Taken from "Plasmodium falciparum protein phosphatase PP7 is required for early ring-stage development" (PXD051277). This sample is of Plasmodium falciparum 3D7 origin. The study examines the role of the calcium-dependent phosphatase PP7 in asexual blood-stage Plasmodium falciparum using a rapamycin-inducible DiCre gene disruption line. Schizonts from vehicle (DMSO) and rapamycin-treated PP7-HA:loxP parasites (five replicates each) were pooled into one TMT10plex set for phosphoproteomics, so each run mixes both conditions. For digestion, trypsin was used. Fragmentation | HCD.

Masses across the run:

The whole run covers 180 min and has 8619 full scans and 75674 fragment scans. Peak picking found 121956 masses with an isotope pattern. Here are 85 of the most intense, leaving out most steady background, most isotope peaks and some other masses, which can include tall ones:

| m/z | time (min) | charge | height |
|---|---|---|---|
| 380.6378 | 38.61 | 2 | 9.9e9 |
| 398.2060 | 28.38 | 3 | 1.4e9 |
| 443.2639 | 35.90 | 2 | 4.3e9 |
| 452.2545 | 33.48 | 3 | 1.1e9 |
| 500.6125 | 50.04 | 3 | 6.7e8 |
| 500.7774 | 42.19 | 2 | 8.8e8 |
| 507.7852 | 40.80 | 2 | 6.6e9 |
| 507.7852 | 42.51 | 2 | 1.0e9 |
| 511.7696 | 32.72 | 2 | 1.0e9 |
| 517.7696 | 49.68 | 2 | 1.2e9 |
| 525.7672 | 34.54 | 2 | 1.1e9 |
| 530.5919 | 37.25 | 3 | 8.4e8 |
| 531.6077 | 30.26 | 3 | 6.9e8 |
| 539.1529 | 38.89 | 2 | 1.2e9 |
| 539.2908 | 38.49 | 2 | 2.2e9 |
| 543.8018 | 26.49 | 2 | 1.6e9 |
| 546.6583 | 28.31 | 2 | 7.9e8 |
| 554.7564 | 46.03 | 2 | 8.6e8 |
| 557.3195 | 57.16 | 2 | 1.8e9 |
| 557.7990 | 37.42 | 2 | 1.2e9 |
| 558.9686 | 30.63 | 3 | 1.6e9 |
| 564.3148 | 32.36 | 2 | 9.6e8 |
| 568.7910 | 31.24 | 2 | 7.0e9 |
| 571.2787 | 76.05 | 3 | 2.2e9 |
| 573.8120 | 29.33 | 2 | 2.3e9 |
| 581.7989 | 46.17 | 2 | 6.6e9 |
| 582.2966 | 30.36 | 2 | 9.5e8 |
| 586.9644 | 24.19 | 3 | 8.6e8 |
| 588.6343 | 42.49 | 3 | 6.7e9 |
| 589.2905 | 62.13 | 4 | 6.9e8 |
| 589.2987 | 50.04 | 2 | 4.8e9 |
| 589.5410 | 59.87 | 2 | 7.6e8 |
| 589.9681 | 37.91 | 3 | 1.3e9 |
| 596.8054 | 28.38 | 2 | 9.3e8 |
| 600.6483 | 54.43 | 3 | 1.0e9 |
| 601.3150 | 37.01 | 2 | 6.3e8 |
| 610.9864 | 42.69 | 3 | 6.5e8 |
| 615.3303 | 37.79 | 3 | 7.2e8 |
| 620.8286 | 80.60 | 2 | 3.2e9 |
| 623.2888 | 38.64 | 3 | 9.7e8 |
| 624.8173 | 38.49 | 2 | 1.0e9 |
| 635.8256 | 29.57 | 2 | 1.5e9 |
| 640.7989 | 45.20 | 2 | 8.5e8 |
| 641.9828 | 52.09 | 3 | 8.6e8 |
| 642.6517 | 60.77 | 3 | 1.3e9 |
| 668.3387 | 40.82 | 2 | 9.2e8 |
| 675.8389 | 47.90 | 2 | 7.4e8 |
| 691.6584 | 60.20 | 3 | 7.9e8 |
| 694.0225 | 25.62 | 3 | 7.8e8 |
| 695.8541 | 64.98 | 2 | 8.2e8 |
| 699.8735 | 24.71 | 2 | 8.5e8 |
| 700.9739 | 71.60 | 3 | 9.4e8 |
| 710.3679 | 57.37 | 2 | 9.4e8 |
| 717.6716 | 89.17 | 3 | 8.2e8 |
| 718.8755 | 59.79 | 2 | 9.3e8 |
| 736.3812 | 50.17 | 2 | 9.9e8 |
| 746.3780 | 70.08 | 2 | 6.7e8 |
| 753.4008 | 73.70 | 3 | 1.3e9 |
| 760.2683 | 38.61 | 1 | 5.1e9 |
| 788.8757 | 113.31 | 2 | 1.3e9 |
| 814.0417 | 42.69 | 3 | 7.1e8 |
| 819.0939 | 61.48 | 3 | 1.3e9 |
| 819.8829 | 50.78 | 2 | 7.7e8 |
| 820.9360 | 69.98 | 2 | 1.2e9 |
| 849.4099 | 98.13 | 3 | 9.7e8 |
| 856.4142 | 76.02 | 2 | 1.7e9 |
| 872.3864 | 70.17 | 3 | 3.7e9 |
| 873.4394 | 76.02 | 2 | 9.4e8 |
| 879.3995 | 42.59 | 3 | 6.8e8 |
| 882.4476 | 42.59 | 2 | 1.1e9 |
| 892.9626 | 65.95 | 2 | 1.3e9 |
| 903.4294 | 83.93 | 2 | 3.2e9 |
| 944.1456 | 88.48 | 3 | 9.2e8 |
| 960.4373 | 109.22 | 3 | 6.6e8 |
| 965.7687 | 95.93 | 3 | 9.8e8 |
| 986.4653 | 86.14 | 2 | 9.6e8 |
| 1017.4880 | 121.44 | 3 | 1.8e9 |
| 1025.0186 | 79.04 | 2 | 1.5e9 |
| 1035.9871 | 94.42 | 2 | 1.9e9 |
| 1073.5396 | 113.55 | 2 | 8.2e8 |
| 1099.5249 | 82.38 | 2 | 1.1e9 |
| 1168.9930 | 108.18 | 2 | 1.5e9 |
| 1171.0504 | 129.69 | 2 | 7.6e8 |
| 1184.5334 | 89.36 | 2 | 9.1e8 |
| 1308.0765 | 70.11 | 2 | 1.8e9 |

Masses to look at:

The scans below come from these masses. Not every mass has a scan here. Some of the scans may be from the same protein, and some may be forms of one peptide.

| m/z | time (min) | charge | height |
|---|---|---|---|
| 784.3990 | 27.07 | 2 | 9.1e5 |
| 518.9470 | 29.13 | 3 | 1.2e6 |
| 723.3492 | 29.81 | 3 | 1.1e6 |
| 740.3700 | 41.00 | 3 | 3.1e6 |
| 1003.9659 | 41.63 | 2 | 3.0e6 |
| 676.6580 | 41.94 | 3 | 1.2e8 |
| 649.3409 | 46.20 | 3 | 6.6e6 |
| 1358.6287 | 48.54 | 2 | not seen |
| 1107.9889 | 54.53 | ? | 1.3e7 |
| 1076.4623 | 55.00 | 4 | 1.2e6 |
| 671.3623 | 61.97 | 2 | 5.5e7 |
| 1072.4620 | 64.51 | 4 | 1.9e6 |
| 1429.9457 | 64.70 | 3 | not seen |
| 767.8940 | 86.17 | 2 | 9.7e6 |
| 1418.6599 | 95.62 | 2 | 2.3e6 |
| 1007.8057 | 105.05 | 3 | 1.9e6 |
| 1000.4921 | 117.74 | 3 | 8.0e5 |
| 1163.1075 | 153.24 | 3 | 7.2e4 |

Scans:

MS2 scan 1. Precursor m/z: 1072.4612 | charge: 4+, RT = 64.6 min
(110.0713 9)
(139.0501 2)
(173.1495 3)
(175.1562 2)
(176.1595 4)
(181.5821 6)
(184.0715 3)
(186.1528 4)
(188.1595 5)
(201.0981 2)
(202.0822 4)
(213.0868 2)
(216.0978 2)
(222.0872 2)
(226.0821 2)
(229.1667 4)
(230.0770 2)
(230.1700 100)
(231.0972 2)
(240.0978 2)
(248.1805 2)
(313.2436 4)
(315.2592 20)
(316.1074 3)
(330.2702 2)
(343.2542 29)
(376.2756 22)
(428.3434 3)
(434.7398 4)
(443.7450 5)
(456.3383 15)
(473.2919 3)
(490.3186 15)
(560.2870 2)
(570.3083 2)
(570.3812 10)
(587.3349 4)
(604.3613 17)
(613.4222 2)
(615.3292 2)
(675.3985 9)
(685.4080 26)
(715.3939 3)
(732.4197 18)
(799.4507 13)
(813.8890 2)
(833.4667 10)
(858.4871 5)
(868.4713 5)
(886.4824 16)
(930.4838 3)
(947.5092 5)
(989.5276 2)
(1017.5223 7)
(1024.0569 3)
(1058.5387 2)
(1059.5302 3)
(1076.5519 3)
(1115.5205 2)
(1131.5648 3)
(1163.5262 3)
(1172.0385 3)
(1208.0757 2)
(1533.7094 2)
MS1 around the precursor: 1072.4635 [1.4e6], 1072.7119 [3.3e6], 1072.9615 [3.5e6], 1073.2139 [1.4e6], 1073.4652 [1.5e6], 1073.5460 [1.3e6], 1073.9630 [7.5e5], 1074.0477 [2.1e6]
First choice: [TMT6plex]-IINDNSMNSSNNHFREGS[Phospho]NVNS[Phospho]C[Carbamidomethyl]TEENTGANNK[TMT6plex] (0.45) or [TMT6plex]-IINDNSMNSSNNHFREGS[Phospho]NVNSC[Carbamidomethyl]T[Phospho]EENTGANNK[TMT6plex] (0.15) or [TMT6plex]-IINDNSMNS[Phospho]SNNHFREGSNVNS[Phospho]C[Carbamidomethyl]TEENTGANNK[TMT6plex] (0.10) or [TMT6plex]-IINDNSMNSS[Phospho]NNHFREGSNVNS[Phospho]C[Carbamidomethyl]TEENTGANNK[TMT6plex] (0.10)
Assignments (best match): imm. H = 110.0713, internal-NS-H2O = 184.0715, internal-NS = 202.0822, internal-TE-H2O = 213.0868, internal-NT = 216.0978, internal-ND = 230.0770, tag ion = 230.1700, internal-TE = 231.0972, a1 = 315.2592, b1 = 343.2542, y1 = 376.2756, a2 = 428.3434, b2 = 456.3383, y2-NH3 = 473.2919, y2 = 490.3186, b3 = 570.3812, y3-NH3 = 587.3349, y3 = 604.3613, y4 = 675.3985, b4 = 685.4080, y5-NH3 = 715.3939, y5 = 732.4197, b5 = 799.4507, y6 = 833.4667, a6 = 858.4871, b6-H2O = 868.4713, b6 = 886.4824, y7-NH3 = 930.4838, y7 = 947.5092, a7 = 989.5276, b7 = 1017.5223, y8-H2O = 1058.5387, y8-NH3 = 1059.5302, y8 = 1076.5519, b8 = 1131.5648, b19-H3PO4++ = 1172.0385, b12 = 1533.7094

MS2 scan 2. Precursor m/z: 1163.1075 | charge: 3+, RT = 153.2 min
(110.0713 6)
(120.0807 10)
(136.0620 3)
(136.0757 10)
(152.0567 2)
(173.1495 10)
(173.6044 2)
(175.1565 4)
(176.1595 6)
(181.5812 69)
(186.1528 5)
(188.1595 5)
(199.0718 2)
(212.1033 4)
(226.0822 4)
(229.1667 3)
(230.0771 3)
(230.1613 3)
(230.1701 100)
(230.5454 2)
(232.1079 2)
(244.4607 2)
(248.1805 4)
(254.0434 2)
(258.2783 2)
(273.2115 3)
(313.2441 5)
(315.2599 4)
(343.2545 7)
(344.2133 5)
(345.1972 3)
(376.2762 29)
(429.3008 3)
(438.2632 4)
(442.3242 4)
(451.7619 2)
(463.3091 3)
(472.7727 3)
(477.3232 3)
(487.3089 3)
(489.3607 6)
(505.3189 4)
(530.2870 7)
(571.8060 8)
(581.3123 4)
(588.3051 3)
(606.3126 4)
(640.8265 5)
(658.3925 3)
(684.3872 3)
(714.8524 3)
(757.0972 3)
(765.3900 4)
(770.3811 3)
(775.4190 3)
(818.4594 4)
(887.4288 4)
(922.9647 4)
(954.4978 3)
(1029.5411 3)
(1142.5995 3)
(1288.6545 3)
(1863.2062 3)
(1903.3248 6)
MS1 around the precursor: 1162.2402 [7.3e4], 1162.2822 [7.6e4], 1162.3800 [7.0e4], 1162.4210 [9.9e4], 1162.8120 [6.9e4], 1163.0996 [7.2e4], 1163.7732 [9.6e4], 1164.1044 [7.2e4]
First choice: none found

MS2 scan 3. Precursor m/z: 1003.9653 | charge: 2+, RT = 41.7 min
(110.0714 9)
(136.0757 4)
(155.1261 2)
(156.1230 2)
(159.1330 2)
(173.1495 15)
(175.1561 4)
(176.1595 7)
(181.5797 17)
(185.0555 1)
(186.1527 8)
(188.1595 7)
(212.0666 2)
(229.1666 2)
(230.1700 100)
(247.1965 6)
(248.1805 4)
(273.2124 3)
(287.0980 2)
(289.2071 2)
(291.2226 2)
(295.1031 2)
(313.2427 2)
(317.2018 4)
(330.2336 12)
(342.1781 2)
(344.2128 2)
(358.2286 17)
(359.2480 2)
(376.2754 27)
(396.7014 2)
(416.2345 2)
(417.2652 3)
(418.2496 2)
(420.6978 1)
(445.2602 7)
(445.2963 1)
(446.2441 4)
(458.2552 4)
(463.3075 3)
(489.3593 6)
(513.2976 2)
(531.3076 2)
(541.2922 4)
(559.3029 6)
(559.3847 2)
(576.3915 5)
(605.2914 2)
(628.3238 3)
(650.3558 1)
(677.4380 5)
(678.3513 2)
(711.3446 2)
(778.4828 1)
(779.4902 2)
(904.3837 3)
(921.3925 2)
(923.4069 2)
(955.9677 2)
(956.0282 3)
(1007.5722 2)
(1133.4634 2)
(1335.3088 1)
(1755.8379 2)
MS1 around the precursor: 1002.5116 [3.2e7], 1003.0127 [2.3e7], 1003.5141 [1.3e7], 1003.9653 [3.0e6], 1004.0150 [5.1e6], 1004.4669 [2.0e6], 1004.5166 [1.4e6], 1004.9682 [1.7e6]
First choice: [TMT6plex]-QSNS[Phospho]C[Carbamidomethyl]DNNTTSLK[TMT6plex] (0.55) or [TMT6plex]-QSNSC[Carbamidomethyl]DNNT[Phospho]TSLK[TMT6plex] (0.40)
Assignments (best match): tag ion = 230.1700, a1 = 330.2336, b1 = 358.2286, y1-NH3 = 359.2480, y1 = 376.2754, a2 = 417.2652, b2 = 445.2602, y2 = 489.3593, a3 = 531.3076, b3-H2O = 541.2922, b3 = 559.3029, y3 = 576.3915, b4-H3PO4 = 628.3238, y4 = 677.4380, y5 = 778.4828

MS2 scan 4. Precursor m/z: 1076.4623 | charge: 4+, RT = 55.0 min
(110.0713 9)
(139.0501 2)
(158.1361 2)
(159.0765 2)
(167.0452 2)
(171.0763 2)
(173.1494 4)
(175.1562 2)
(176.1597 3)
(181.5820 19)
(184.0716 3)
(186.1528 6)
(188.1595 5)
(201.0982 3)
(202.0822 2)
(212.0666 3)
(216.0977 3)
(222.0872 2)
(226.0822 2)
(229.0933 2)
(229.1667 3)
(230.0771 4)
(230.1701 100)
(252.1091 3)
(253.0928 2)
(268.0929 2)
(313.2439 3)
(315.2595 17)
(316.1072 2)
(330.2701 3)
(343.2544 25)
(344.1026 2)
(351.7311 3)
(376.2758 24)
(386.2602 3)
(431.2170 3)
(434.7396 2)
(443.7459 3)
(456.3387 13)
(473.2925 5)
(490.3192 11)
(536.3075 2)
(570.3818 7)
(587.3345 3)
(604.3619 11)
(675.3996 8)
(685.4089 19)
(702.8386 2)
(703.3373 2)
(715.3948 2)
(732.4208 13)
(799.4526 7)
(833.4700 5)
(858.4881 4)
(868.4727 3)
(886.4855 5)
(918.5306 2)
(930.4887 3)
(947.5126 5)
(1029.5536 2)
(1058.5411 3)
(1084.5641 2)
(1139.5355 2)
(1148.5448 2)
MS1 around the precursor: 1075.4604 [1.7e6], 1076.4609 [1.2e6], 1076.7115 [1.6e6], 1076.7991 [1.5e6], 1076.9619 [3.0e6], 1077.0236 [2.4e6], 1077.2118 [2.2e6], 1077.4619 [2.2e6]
First choice: [TMT6plex]-IINDNSM[Oxidation]NSSNNHFREGS[Phospho]NVNS[Phospho]C[Carbamidomethyl]TEENTGANNK[TMT6plex] (0.10) or [TMT6plex]-IINDNSM[Oxidation]NS[Phospho]SNNHFREGS[Phospho]NVNSC[Carbamidomethyl]TEENTGANNK[TMT6plex] (0.10) or [TMT6plex]-IINDNSM[Oxidation]NSS[Phospho]NNHFREGS[Phospho]NVNSC[Carbamidomethyl]TEENTGANNK[TMT6plex] (0.10) or [TMT6plex]-IINDNSM[Oxidation]NS[Phospho]SNNHFREGSNVNS[Phospho]C[Carbamidomethyl]TEENTGANNK[TMT6plex] (0.10)
Assignments (best match): imm. H = 110.0713, internal-TG = 159.0765, internal-NS-H2O = 184.0716, internal-NN-CO = 201.0982, internal-NS = 202.0822, internal-NT = 216.0977, internal-NN = 229.0933, internal-ND = 230.0771, tag ion = 230.1701, internal-NH = 252.1091, a1 = 315.2595, b1 = 343.2544, y1 = 376.2758, b2 = 456.3387, y2-NH3 = 473.2925, y2 = 490.3192, b3 = 570.3818, y3-NH3 = 587.3345, y3 = 604.3619, y4 = 675.3996, b4 = 685.4089, y5-NH3 = 715.3948, y5 = 732.4208, b5 = 799.4526, y6 = 833.4700, a6 = 858.4881, b6-H2O = 868.4727, b6 = 886.4855, y7-NH3 = 930.4887, y7 = 947.5126, y8-H2O = 1058.5411

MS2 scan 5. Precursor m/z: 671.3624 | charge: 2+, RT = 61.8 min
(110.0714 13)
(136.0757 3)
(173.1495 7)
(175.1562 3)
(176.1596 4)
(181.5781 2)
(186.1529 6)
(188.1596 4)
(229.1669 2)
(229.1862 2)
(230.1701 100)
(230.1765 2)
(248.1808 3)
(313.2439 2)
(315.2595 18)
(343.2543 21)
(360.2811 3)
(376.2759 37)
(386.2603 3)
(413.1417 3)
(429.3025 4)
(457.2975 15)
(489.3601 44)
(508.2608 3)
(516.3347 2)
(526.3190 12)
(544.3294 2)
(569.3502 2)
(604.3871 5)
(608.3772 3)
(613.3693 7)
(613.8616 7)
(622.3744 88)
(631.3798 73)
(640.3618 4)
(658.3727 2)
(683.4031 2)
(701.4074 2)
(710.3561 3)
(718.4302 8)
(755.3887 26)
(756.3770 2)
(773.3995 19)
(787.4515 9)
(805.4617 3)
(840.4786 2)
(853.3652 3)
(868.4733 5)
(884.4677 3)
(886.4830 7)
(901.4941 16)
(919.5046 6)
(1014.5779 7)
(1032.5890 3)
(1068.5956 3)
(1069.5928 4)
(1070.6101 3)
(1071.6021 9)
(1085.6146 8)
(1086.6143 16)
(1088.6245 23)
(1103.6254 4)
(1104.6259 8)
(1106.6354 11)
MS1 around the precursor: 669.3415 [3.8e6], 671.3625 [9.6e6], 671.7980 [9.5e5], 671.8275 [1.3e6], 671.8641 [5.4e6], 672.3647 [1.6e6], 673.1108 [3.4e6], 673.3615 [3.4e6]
First choice: [TMT6plex]-LNS[Phospho]NDIK[TMT6plex] (0.95)
Assignments: tag ion = 230.1701, a1 = 315.2595, b1 = 343.2543, y1 = 376.2759, a2 = 429.3025, b2 = 457.2975, y2 = 489.3601, b3-H3PO4 = 526.3190, y3 = 604.3871, prec-H3PO4++ = 622.3744, b4-H3PO4 = 640.3618, y4-NH3 = 701.4074, y4 = 718.4302, b5-H3PO4 = 755.3887, y5-H3PO4 = 787.4515, b5 = 853.3652, b6-H3PO4 = 868.4733, y6-H3PO4 = 901.4941

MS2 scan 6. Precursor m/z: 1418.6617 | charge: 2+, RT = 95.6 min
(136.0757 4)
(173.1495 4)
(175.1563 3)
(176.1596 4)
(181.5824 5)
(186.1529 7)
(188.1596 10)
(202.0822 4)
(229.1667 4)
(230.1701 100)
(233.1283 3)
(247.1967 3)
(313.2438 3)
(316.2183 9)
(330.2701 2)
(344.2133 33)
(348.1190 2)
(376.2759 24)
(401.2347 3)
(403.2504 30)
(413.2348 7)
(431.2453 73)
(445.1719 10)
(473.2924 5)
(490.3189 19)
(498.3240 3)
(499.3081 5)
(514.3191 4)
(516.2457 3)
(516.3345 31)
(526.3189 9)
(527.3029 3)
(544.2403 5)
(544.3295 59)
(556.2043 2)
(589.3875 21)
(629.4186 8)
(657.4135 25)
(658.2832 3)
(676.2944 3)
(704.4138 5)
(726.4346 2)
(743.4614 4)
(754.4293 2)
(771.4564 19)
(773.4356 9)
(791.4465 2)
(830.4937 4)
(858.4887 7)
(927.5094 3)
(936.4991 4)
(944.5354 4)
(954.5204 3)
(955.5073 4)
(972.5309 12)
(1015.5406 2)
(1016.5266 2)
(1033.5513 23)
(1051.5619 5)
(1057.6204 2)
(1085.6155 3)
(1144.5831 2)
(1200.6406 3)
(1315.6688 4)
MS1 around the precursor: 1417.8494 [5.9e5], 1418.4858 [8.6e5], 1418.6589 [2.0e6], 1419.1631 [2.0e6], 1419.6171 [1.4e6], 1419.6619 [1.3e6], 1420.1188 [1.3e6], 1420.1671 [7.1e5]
First choice: [TMT6plex]-NSLINSNIDDC[Carbamidomethyl]TEPYS[Phospho]DVNK[TMT6plex] (0.60) or [TMT6plex]-NSLINSNIDDC[Carbamidomethyl]T[Phospho]EPYSDVNK[TMT6plex] (0.40)
Assignments (best match): imm. Y = 136.0757, internal-NS = 202.0822, tag ion = 230.1701, a1 = 316.2183, b1 = 344.2133, y1 = 376.2759, a2 = 403.2504, b2-H2O = 413.2348, b2 = 431.2453, y2-NH3 = 473.2924, y2 = 490.3189, a3 = 516.3345, b3-H2O = 526.3189, b3-NH3 = 527.3029, b3 = 544.3295, y3 = 589.3875, a4 = 629.4186, b4 = 657.4135, y4 = 704.4138, a5 = 743.4614, b5-NH3 = 754.4293, b5 = 771.4564, y5-H3PO4 = 773.4356, a6 = 830.4937, b6 = 858.4887, y6-H3PO4 = 936.4991, a7 = 944.5354, b7-H2O = 954.5204, b7-NH3 = 955.5073, b7 = 972.5309, y7-H3PO4 = 1033.5513, a8 = 1057.6204, b8 = 1085.6155, b9 = 1200.6406, b10 = 1315.6688

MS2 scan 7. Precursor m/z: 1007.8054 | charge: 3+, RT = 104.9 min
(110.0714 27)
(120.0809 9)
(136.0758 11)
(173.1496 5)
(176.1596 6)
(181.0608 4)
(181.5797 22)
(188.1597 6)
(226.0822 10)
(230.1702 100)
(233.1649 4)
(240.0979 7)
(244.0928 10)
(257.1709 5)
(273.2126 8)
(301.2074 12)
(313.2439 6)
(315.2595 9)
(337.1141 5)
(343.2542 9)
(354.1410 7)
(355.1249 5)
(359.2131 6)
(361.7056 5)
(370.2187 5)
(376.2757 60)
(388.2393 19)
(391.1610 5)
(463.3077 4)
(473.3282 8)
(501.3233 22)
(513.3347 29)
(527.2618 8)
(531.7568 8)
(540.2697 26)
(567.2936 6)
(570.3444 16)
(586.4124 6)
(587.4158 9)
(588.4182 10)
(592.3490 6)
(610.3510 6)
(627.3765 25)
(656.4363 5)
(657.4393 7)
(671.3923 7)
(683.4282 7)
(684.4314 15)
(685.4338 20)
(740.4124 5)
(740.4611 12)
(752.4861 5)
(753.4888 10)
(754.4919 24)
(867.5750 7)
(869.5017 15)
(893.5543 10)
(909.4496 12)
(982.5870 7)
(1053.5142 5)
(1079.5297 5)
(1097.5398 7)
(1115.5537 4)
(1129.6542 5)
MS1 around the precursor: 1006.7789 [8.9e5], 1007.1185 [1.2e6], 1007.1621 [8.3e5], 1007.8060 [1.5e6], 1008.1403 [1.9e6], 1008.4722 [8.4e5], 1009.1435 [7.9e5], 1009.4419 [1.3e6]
First choice: [TMT6plex]-ASLS[Phospho]TS[Phospho]QNDVEQNEFIEINHK[TMT6plex] (0.75) or [TMT6plex]-ASLST[Phospho]S[Phospho]QNDVEQNEFIEINHK[TMT6plex] (0.20)
Assignments (best match): imm. H = 110.0714, imm. F = 120.0809, tag ion = 230.1702, y2++ = 257.1709, a1 = 273.2126, b1 = 301.2074, y1 = 376.2757, b2 = 388.2393, internal-NEF = 391.1610, a3 = 473.3282, b3 = 501.3233, y2 = 513.3347, b4-H3PO4 = 570.3444, y3-NH3 = 610.3510, y3 = 627.3765, b5-H3PO4 = 671.3923, y4 = 740.4611, y5 = 869.5017, y6 = 982.5870, y7 = 1129.6542

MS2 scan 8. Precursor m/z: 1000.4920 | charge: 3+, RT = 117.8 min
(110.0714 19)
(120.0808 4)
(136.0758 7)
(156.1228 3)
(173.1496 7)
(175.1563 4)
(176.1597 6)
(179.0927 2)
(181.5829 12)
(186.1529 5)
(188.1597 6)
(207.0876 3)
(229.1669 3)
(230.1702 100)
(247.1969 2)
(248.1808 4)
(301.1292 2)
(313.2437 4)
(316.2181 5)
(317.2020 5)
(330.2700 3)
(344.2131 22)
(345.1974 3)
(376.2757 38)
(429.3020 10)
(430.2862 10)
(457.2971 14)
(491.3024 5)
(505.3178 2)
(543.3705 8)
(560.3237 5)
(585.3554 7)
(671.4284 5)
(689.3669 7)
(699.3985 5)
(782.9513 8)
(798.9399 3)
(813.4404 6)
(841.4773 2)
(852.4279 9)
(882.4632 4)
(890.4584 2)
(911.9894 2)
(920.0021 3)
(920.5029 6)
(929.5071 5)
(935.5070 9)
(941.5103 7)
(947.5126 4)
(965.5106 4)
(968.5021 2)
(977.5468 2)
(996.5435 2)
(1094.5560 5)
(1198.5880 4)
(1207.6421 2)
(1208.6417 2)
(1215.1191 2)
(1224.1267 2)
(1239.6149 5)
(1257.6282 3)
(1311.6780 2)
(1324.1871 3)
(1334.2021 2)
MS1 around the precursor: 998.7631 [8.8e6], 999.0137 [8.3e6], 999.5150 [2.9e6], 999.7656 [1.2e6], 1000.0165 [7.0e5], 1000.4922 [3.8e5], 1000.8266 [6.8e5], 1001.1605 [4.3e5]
First choice: [TMT6plex]-NIQNNS[Phospho]LEDK[TMT6plex]IEIYES[Phospho]DK[TMT6plex] (0.99)
Assignments: imm. Y = 136.0758, tag ion = 230.1702, a1 = 316.2181, b1 = 344.2131, y1 = 376.2757, a2 = 429.3020, b2 = 457.2971, y2 = 491.3024, y3-H3PO4 = 560.3237, b3 = 585.3554, y4-H3PO4 = 689.3669, b4 = 699.3985, y9-H3PO4++ = 782.9513, b10-H3PO4++ = 798.9399, b5 = 813.4404, y5-H3PO4 = 852.4279, b6-H3PO4 = 882.4632, b12-H3PO4++ = 920.0021, b12-H3PO4++ isotope = 920.5029, y6-H3PO4 = 965.5106, y7-H3PO4 = 1094.5560, y8-H3PO4 = 1207.6421, y8-H3PO4 isotope = 1208.6417, b9-H3PO4 = 1239.6149

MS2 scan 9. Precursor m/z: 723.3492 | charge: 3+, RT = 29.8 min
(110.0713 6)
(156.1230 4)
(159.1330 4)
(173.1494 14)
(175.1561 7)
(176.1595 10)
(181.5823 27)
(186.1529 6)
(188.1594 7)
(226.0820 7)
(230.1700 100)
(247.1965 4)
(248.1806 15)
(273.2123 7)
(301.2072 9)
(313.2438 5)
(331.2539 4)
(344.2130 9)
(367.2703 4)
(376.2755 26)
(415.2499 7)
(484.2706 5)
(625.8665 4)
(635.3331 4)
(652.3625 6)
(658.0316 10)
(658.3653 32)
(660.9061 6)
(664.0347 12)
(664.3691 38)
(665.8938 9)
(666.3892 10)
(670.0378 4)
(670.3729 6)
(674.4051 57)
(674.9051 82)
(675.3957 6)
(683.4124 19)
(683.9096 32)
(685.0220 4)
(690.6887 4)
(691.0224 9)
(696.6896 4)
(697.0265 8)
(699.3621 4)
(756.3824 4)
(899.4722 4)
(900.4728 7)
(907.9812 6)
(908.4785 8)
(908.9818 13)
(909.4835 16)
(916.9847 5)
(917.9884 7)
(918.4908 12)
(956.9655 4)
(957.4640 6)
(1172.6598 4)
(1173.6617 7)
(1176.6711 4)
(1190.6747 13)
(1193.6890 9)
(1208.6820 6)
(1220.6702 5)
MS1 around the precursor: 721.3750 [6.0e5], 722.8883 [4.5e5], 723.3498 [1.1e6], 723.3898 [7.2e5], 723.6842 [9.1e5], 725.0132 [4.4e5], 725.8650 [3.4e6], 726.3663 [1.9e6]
First choice: [TMT6plex]-ANS[Phospho]SNS[Phospho]QNNEK[TMT6plex]K[TMT6plex] (0.25) or [TMT6plex]-ANS[Phospho]S[Phospho]NSQNNEK[TMT6plex]K[TMT6plex] (0.20) or [TMT6plex]-ANSS[Phospho]NS[Phospho]QNNEK[TMT6plex]K[TMT6plex] (0.05)
Assignments (best match): tag ion = 230.1700, a1 = 273.2123, b1 = 301.2072, y2++ = 367.2703, y1 = 376.2755, b2 = 415.2499, b3-H3PO4 = 484.2706, prec-H3PO4+++ = 690.6887, prec-H3PO4+++ isotope = 691.0224

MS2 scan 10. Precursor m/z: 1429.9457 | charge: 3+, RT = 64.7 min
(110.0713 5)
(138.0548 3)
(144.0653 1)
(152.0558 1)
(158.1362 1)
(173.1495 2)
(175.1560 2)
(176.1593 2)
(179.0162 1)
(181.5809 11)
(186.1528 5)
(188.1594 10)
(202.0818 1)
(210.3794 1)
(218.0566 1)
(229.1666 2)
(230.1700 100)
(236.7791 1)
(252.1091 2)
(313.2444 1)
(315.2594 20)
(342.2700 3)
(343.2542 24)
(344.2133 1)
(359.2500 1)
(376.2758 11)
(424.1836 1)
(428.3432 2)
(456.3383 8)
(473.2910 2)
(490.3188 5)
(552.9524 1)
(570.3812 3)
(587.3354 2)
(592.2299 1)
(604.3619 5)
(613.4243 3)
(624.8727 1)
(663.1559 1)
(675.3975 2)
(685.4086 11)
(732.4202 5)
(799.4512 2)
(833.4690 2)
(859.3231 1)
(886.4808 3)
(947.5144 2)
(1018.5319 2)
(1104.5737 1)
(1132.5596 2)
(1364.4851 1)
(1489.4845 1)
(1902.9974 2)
First choice: [TMT6plex]-IINDNSMNS[Phospho]SNNHFREGSNVNS[Phospho]C[Carbamidomethyl]TEENTGANNK[TMT6plex] picked at isotope +1 (0.10) or [TMT6plex]-IINDNSMNSS[Phospho]NNHFREGSNVNS[Phospho]C[Carbamidomethyl]TEENTGANNK[TMT6plex] picked at isotope +1 (0.10) or [TMT6plex]-IINDNSMNS[Phospho]SNNHFREGS[Phospho]NVNSC[Carbamidomethyl]TEENTGANNK[TMT6plex] picked at isotope +1 (0.10) or [TMT6plex]-IINDNSMNSSNNHFREGS[Phospho]NVNS[Phospho]C[Carbamidomethyl]TEENTGANNK[TMT6plex] picked at isotope +1 (0.10)
Assignments (best match): imm. H = 110.0713, internal-NS = 202.0818, tag ion = 230.1700, internal-NH = 252.1091, a1 = 315.2594, b1 = 343.2542, y1-NH3 = 359.2500, y1 = 376.2758, a2 = 428.3432, b2 = 456.3383, y2-NH3 = 473.2910, y2 = 490.3188, b3 = 570.3812, y3-NH3 = 587.3354, y3 = 604.3619, y4 = 675.3975, b4 = 685.4086, y5 = 732.4202, b5 = 799.4512, y6 = 833.4690, b6 = 886.4808, y7 = 947.5144

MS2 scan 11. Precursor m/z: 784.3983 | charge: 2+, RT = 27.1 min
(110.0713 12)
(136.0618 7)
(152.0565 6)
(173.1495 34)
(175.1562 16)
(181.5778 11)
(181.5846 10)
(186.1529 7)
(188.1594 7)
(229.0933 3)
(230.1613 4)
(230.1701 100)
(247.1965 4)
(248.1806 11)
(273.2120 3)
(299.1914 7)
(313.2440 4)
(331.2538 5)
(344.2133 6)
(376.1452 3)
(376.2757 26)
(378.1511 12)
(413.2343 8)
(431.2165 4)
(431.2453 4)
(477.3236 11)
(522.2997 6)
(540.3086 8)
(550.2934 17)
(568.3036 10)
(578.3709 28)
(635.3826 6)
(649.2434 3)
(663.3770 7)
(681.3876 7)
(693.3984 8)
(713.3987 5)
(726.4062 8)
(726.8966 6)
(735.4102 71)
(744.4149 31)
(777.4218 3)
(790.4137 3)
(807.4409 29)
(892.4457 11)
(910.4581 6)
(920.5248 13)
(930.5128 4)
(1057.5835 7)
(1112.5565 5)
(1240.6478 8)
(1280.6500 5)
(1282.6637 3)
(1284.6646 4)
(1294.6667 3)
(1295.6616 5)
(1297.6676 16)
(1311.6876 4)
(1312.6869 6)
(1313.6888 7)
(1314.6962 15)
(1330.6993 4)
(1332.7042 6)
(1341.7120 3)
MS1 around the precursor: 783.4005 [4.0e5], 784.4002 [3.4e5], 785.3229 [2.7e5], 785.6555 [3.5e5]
First choice: [TMT6plex]-S[Phospho]NHINDTTK[TMT6plex] (0.99)
Assignments: imm. H = 110.0713, tag ion = 230.1701, y1 = 376.2757, b2-H3PO4 = 413.2343, y2 = 477.3236, b3-H3PO4 = 550.2934, y3 = 578.3709, b4-H3PO4 = 663.3770, y4 = 693.3984, prec-H3PO4++ = 735.4102, b5-H3PO4 = 777.4218, y5-NH3 = 790.4137, y5 = 807.4409, b6-H3PO4 = 892.4457, y6 = 920.5248, y7 = 1057.5835

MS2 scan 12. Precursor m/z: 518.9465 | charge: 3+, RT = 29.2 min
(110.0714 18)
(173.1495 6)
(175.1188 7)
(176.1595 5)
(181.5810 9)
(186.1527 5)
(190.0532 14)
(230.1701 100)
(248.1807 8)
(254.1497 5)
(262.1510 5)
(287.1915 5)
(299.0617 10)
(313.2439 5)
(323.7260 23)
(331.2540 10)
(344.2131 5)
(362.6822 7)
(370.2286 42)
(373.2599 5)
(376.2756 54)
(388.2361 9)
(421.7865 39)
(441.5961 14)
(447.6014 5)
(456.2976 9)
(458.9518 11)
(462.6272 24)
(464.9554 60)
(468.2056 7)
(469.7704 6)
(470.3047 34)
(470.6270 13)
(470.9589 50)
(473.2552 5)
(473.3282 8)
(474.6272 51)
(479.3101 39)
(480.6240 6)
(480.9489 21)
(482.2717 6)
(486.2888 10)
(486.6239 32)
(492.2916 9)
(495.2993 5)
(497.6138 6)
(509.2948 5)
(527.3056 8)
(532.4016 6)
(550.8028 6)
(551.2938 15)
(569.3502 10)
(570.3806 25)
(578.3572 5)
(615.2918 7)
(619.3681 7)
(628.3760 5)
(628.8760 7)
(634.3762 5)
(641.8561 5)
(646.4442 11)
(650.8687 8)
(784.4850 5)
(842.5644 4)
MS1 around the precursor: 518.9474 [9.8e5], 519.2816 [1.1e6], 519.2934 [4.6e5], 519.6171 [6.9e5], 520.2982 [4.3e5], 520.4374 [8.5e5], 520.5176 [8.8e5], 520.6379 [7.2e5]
First choice: unassigned

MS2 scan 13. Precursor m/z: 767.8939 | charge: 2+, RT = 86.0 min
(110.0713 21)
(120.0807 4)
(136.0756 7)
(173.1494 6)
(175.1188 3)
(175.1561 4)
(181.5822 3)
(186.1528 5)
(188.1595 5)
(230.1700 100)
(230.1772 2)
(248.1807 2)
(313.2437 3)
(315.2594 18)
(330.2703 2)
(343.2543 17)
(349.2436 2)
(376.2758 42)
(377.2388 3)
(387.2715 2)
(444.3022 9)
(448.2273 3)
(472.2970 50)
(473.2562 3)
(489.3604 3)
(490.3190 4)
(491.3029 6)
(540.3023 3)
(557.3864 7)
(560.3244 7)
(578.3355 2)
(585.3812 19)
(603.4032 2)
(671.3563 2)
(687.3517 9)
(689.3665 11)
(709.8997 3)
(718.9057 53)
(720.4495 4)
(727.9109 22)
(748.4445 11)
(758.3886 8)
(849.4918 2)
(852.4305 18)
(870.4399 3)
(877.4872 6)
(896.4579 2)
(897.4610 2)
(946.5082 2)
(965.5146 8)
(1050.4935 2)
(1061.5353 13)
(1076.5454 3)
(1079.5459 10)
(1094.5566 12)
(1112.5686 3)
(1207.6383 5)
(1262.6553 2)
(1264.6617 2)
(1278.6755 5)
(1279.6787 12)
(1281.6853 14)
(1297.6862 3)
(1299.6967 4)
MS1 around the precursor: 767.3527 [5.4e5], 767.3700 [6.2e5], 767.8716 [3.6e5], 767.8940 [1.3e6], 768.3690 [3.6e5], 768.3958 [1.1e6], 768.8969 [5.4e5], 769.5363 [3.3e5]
First choice: [TMT6plex]-IEIYES[Phospho]DK[TMT6plex] (0.99)
Assignments: imm. Y = 136.0756, tag ion = 230.1700, a1 = 315.2594, b1 = 343.2543, y1 = 376.2758, a2 = 444.3022, b2 = 472.2970, y2 = 491.3029, a3 = 557.3864, y3-H3PO4 = 560.3244, b3 = 585.3812, y4-H3PO4 = 689.3665, prec-H3PO4++ = 718.9057, a4 = 720.4495, b4 = 748.4445, a5 = 849.4918, y5-H3PO4 = 852.4305, b5 = 877.4872, b6-H3PO4 = 946.5082, y6-H3PO4 = 965.5146, b7-H3PO4 = 1061.5353, y7-H3PO4 = 1094.5566

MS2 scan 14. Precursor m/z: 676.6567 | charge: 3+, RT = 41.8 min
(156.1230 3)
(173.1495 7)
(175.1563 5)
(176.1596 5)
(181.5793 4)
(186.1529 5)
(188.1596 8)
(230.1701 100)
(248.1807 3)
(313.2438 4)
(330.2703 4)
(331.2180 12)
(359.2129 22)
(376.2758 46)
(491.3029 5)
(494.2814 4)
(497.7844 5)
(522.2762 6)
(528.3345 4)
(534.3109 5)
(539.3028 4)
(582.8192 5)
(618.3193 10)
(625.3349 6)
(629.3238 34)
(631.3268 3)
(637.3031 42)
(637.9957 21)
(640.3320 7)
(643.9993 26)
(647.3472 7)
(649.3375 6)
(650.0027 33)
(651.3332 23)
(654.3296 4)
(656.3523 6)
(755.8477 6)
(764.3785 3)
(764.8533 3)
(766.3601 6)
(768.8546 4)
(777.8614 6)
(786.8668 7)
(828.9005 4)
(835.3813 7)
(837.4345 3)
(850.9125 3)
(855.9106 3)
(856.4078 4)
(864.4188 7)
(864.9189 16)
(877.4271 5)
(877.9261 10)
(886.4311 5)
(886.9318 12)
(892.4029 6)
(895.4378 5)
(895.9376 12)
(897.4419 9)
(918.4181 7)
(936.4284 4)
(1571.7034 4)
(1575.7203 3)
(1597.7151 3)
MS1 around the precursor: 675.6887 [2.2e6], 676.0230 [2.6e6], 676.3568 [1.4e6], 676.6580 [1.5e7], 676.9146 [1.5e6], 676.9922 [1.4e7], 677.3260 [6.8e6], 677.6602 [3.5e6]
First choice: [TMT6plex]-EYDK[TMT6plex]T[Phospho]SDC[Carbamidomethyl]DK[TMT6plex] (0.75) or [TMT6plex]-EYDK[TMT6plex]TS[Phospho]DC[Carbamidomethyl]DK[TMT6plex] (0.25)
Assignments (best match): tag ion = 230.1701, a1 = 331.2180, b1 = 359.2129, y1 = 376.2758, y2 = 491.3029, a2 = 494.2814, b4++ = 497.7844, b2 = 522.2762, b5-H3PO4++ = 539.3028, b6-H3PO4++ = 582.8192, b3 = 637.3031, b7-H3PO4++ = 640.3320, prec-H3PO4+++ = 643.9993, y7-H3PO4++ = 647.3472, y3 = 651.3332, y4 = 766.3601, b9-H3PO4++ = 777.8614, y9++ = 835.3813, y6-H3PO4 = 936.4284

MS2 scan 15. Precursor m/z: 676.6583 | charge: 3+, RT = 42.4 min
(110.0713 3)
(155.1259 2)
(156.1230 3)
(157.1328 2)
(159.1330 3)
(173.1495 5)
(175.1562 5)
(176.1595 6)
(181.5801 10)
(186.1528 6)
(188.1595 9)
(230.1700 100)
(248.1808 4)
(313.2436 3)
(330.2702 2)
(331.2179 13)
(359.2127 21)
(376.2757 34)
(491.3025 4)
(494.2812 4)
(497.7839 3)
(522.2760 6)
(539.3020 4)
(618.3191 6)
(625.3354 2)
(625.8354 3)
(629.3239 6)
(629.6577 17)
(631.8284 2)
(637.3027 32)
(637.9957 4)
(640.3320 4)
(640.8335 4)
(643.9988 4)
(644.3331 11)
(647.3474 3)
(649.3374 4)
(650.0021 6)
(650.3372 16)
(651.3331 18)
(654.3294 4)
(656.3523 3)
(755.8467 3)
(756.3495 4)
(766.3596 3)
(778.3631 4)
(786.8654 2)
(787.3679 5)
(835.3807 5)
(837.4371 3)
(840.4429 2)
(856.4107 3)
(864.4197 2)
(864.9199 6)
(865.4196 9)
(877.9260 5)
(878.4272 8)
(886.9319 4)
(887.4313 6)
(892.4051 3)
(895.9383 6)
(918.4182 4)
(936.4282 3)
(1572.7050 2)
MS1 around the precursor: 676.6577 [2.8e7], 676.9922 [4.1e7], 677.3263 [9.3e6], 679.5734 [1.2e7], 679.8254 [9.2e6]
First choice: [TMT6plex]-EYDK[TMT6plex]T[Phospho]SDC[Carbamidomethyl]DK[TMT6plex] (0.80) or [TMT6plex]-EYDK[TMT6plex]TS[Phospho]DC[Carbamidomethyl]DK[TMT6plex] (0.20)
Assignments (best match): tag ion = 230.1700, a1 = 331.2179, b1 = 359.2127, y1 = 376.2757, y2 = 491.3025, a2 = 494.2812, b4++ = 497.7839, b2 = 522.2760, b5-H3PO4++ = 539.3020, b3 = 637.3027, b7-H3PO4++ = 640.3320, b7-H3PO4++ isotope = 640.8335, prec-H3PO4+++ = 643.9988, y7-H3PO4++ = 647.3474, y3 = 651.3331, y4 = 766.3596, y9++ = 835.3807, y6-H3PO4 = 936.4282

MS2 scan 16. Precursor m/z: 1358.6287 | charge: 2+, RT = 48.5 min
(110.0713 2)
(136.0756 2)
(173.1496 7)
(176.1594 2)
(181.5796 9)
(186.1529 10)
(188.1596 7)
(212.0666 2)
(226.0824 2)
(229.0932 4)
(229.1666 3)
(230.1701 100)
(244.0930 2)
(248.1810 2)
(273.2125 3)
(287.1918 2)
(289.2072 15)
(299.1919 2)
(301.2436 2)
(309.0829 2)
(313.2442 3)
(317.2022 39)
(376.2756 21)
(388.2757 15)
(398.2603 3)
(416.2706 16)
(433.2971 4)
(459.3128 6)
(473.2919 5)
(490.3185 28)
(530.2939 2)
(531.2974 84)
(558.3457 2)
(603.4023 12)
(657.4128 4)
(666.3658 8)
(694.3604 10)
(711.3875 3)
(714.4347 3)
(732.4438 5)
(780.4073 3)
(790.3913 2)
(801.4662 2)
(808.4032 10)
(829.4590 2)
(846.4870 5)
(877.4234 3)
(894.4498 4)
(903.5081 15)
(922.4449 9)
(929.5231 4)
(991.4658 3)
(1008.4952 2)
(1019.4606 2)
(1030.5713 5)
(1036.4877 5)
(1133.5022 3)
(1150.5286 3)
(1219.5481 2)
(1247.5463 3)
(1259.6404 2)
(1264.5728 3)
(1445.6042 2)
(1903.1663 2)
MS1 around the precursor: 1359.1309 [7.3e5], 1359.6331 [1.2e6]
First choice: [TMT6plex]-SVDYNNNNNENDTM[Oxidation]NEINK[TMT6plex] (0.99)
Assignments: imm. Y = 136.0756, internal-NE-H2O = 226.0824, internal-NN = 229.0932, tag ion = 230.1701, internal-NE = 244.0930, a1 = 289.2072, b1 = 317.2022, y1 = 376.2756, a2 = 388.2757, b2-H2O = 398.2603, b2 = 416.2706, y2-NH3 = 473.2919, y2 = 490.3185, b3 = 531.2974, y3 = 603.4023, a4 = 666.3658, b4 = 694.3604, y4-H2O = 714.4347, y4 = 732.4438, a5 = 780.4073, b5-H2O = 790.3913, b5 = 808.4032, y5-NH3 = 829.4590, y5 = 846.4870, a6 = 894.4498, b6 = 922.4449, y6-CH4SO = 929.5231, a7 = 1008.4952, b7-NH3 = 1019.4606, y7-CH4SO = 1030.5713, b7 = 1036.4877, b8-NH3 = 1133.5022, b8 = 1150.5286, b9-NH3 = 1247.5463, y9-CH4SO = 1259.6404, b9 = 1264.5728

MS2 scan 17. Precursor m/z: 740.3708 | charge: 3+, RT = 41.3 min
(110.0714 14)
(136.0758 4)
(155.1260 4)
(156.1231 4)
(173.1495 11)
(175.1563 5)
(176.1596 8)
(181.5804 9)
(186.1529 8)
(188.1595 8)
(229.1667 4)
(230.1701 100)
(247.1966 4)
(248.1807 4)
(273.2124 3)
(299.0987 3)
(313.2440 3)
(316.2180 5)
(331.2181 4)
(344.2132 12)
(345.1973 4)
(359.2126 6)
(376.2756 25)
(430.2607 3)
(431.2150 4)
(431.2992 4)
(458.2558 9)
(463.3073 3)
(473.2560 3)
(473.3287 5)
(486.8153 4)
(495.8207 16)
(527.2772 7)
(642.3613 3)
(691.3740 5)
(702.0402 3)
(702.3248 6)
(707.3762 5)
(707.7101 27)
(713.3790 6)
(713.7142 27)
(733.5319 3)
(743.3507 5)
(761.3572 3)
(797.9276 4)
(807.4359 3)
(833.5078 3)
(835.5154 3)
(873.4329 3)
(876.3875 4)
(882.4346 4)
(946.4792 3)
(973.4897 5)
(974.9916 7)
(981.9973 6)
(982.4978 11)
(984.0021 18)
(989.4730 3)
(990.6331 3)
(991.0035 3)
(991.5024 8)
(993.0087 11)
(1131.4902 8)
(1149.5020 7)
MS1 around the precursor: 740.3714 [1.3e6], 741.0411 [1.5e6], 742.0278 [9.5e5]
First choice: [TMT6plex]-NNS[Phospho]SEC[Carbamidomethyl]LDEQK[TMT6plex]K[TMT6plex] (0.95)
Assignments: tag ion = 230.1701, a1 = 316.2180, b1 = 344.2132, y1 = 376.2756, a2 = 430.2607, y3++ = 431.2992, b2 = 458.2558, y4-H2O++ = 486.8153, y4++ = 495.8207, b3-H3PO4 = 527.2772, prec-H3PO4+++ = 707.7101, y2 = 733.5319, b5-H3PO4 = 743.3507, y9++ = 797.9276, b11-H3PO4++ = 873.4329, y4 = 990.6331, b8-H3PO4 = 1131.4902

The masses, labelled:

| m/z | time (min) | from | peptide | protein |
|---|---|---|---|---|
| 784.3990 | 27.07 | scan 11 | [TMT6plex]-S[Phospho]NHINDTTK[TMT6plex] | Uncharacterized protein (C0H5K2) |
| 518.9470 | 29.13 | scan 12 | not assigned | - |
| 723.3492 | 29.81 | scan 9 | [TMT6plex]-ANS[Phospho]SNS[Phospho]QNNEK[TMT6plex]K[TMT6plex] (only a guess) | Aurora kinase (O77328), if the peptide is right |
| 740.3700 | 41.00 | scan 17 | [TMT6plex]-NNS[Phospho]SEC[Carbamidomethyl]LDEQK[TMT6plex]K[TMT6plex] | Aurora kinase (O77328) |
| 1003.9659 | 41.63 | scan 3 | [TMT6plex]-QSNS[Phospho]C[Carbamidomethyl]DNNTTSLK[TMT6plex] (site uncertain) | Aurora kinase (O77328) |
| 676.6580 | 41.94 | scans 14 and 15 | [TMT6plex]-EYDK[TMT6plex]T[Phospho]SDC[Carbamidomethyl]DK[TMT6plex] (site uncertain) | Uncharacterized protein (C0H5K2) |
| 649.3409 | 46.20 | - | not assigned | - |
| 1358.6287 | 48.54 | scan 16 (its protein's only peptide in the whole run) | [TMT6plex]-SVDYNNNNNENDTM[Oxidation]NEINK[TMT6plex] | METAP1b (rests on one peptide) |
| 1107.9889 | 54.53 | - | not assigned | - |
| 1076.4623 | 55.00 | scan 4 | [TMT6plex]-IINDNSM[Oxidation]NSSNNHFREGS[Phospho]NVNS[Phospho]C[Carbamidomethyl]TEENTGANNK[TMT6plex] (only a guess) | Uncharacterized protein (C0H5K2), if the peptide is right |
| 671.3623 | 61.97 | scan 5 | [TMT6plex]-LNS[Phospho]NDIK[TMT6plex] | Uncharacterized protein (C0H4L4) |
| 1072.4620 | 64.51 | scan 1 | [TMT6plex]-IINDNSMNSSNNHFREGS[Phospho]NVNS[Phospho]C[Carbamidomethyl]TEENTGANNK[TMT6plex] (only a guess) | Uncharacterized protein (C0H5K2), if the peptide is right |
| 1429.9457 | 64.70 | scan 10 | [TMT6plex]-IINDNSMNS[Phospho]SNNHFREGSNVNS[Phospho]C[Carbamidomethyl]TEENTGANNK[TMT6plex] picked at isotope +1 (only a guess) | Uncharacterized protein (C0H5K2), if the peptide is right |
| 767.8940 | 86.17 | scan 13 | [TMT6plex]-IEIYES[Phospho]DK[TMT6plex] | Uncharacterized protein (C0H5K2) |
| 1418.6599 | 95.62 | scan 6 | [TMT6plex]-NSLINSNIDDC[Carbamidomethyl]TEPYS[Phospho]DVNK[TMT6plex] (site uncertain) | Uncharacterized protein (C0H5K2) |
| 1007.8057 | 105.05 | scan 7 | [TMT6plex]-ASLS[Phospho]TS[Phospho]QNDVEQNEFIEINHK[TMT6plex] (site uncertain) | Uncharacterized protein (C0H4L4) |
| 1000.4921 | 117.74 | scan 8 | [TMT6plex]-NIQNNS[Phospho]LEDK[TMT6plex]IEIYES[Phospho]DK[TMT6plex] | Uncharacterized protein (C0H5K2) |
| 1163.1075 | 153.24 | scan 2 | not assigned | - |

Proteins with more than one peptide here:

- Scans 3 and 17: 2 peptides of Aurora kinase (PF3D7_0309200, O77328). These scans cover residues 434-445 and 1271-1283 of its 1650 residues. Scan 9 may belong here too.
- Scans 5 and 7: 2 peptides of Uncharacterized protein (PF3D7_0706300, C0H4L4). These scans cover residues 13-19 and 39-59 of its 118 residues.
- Scans 6, 8, 11, 13, 14 and 15: 5 peptides of Uncharacterized protein (PF3D7_1362700, C0H5K2). These scans cover residues 687-706, 783-791, 1811-1820 and 1895-1912 of its 2039 residues. Scans 1, 4 and 10 may belong here too.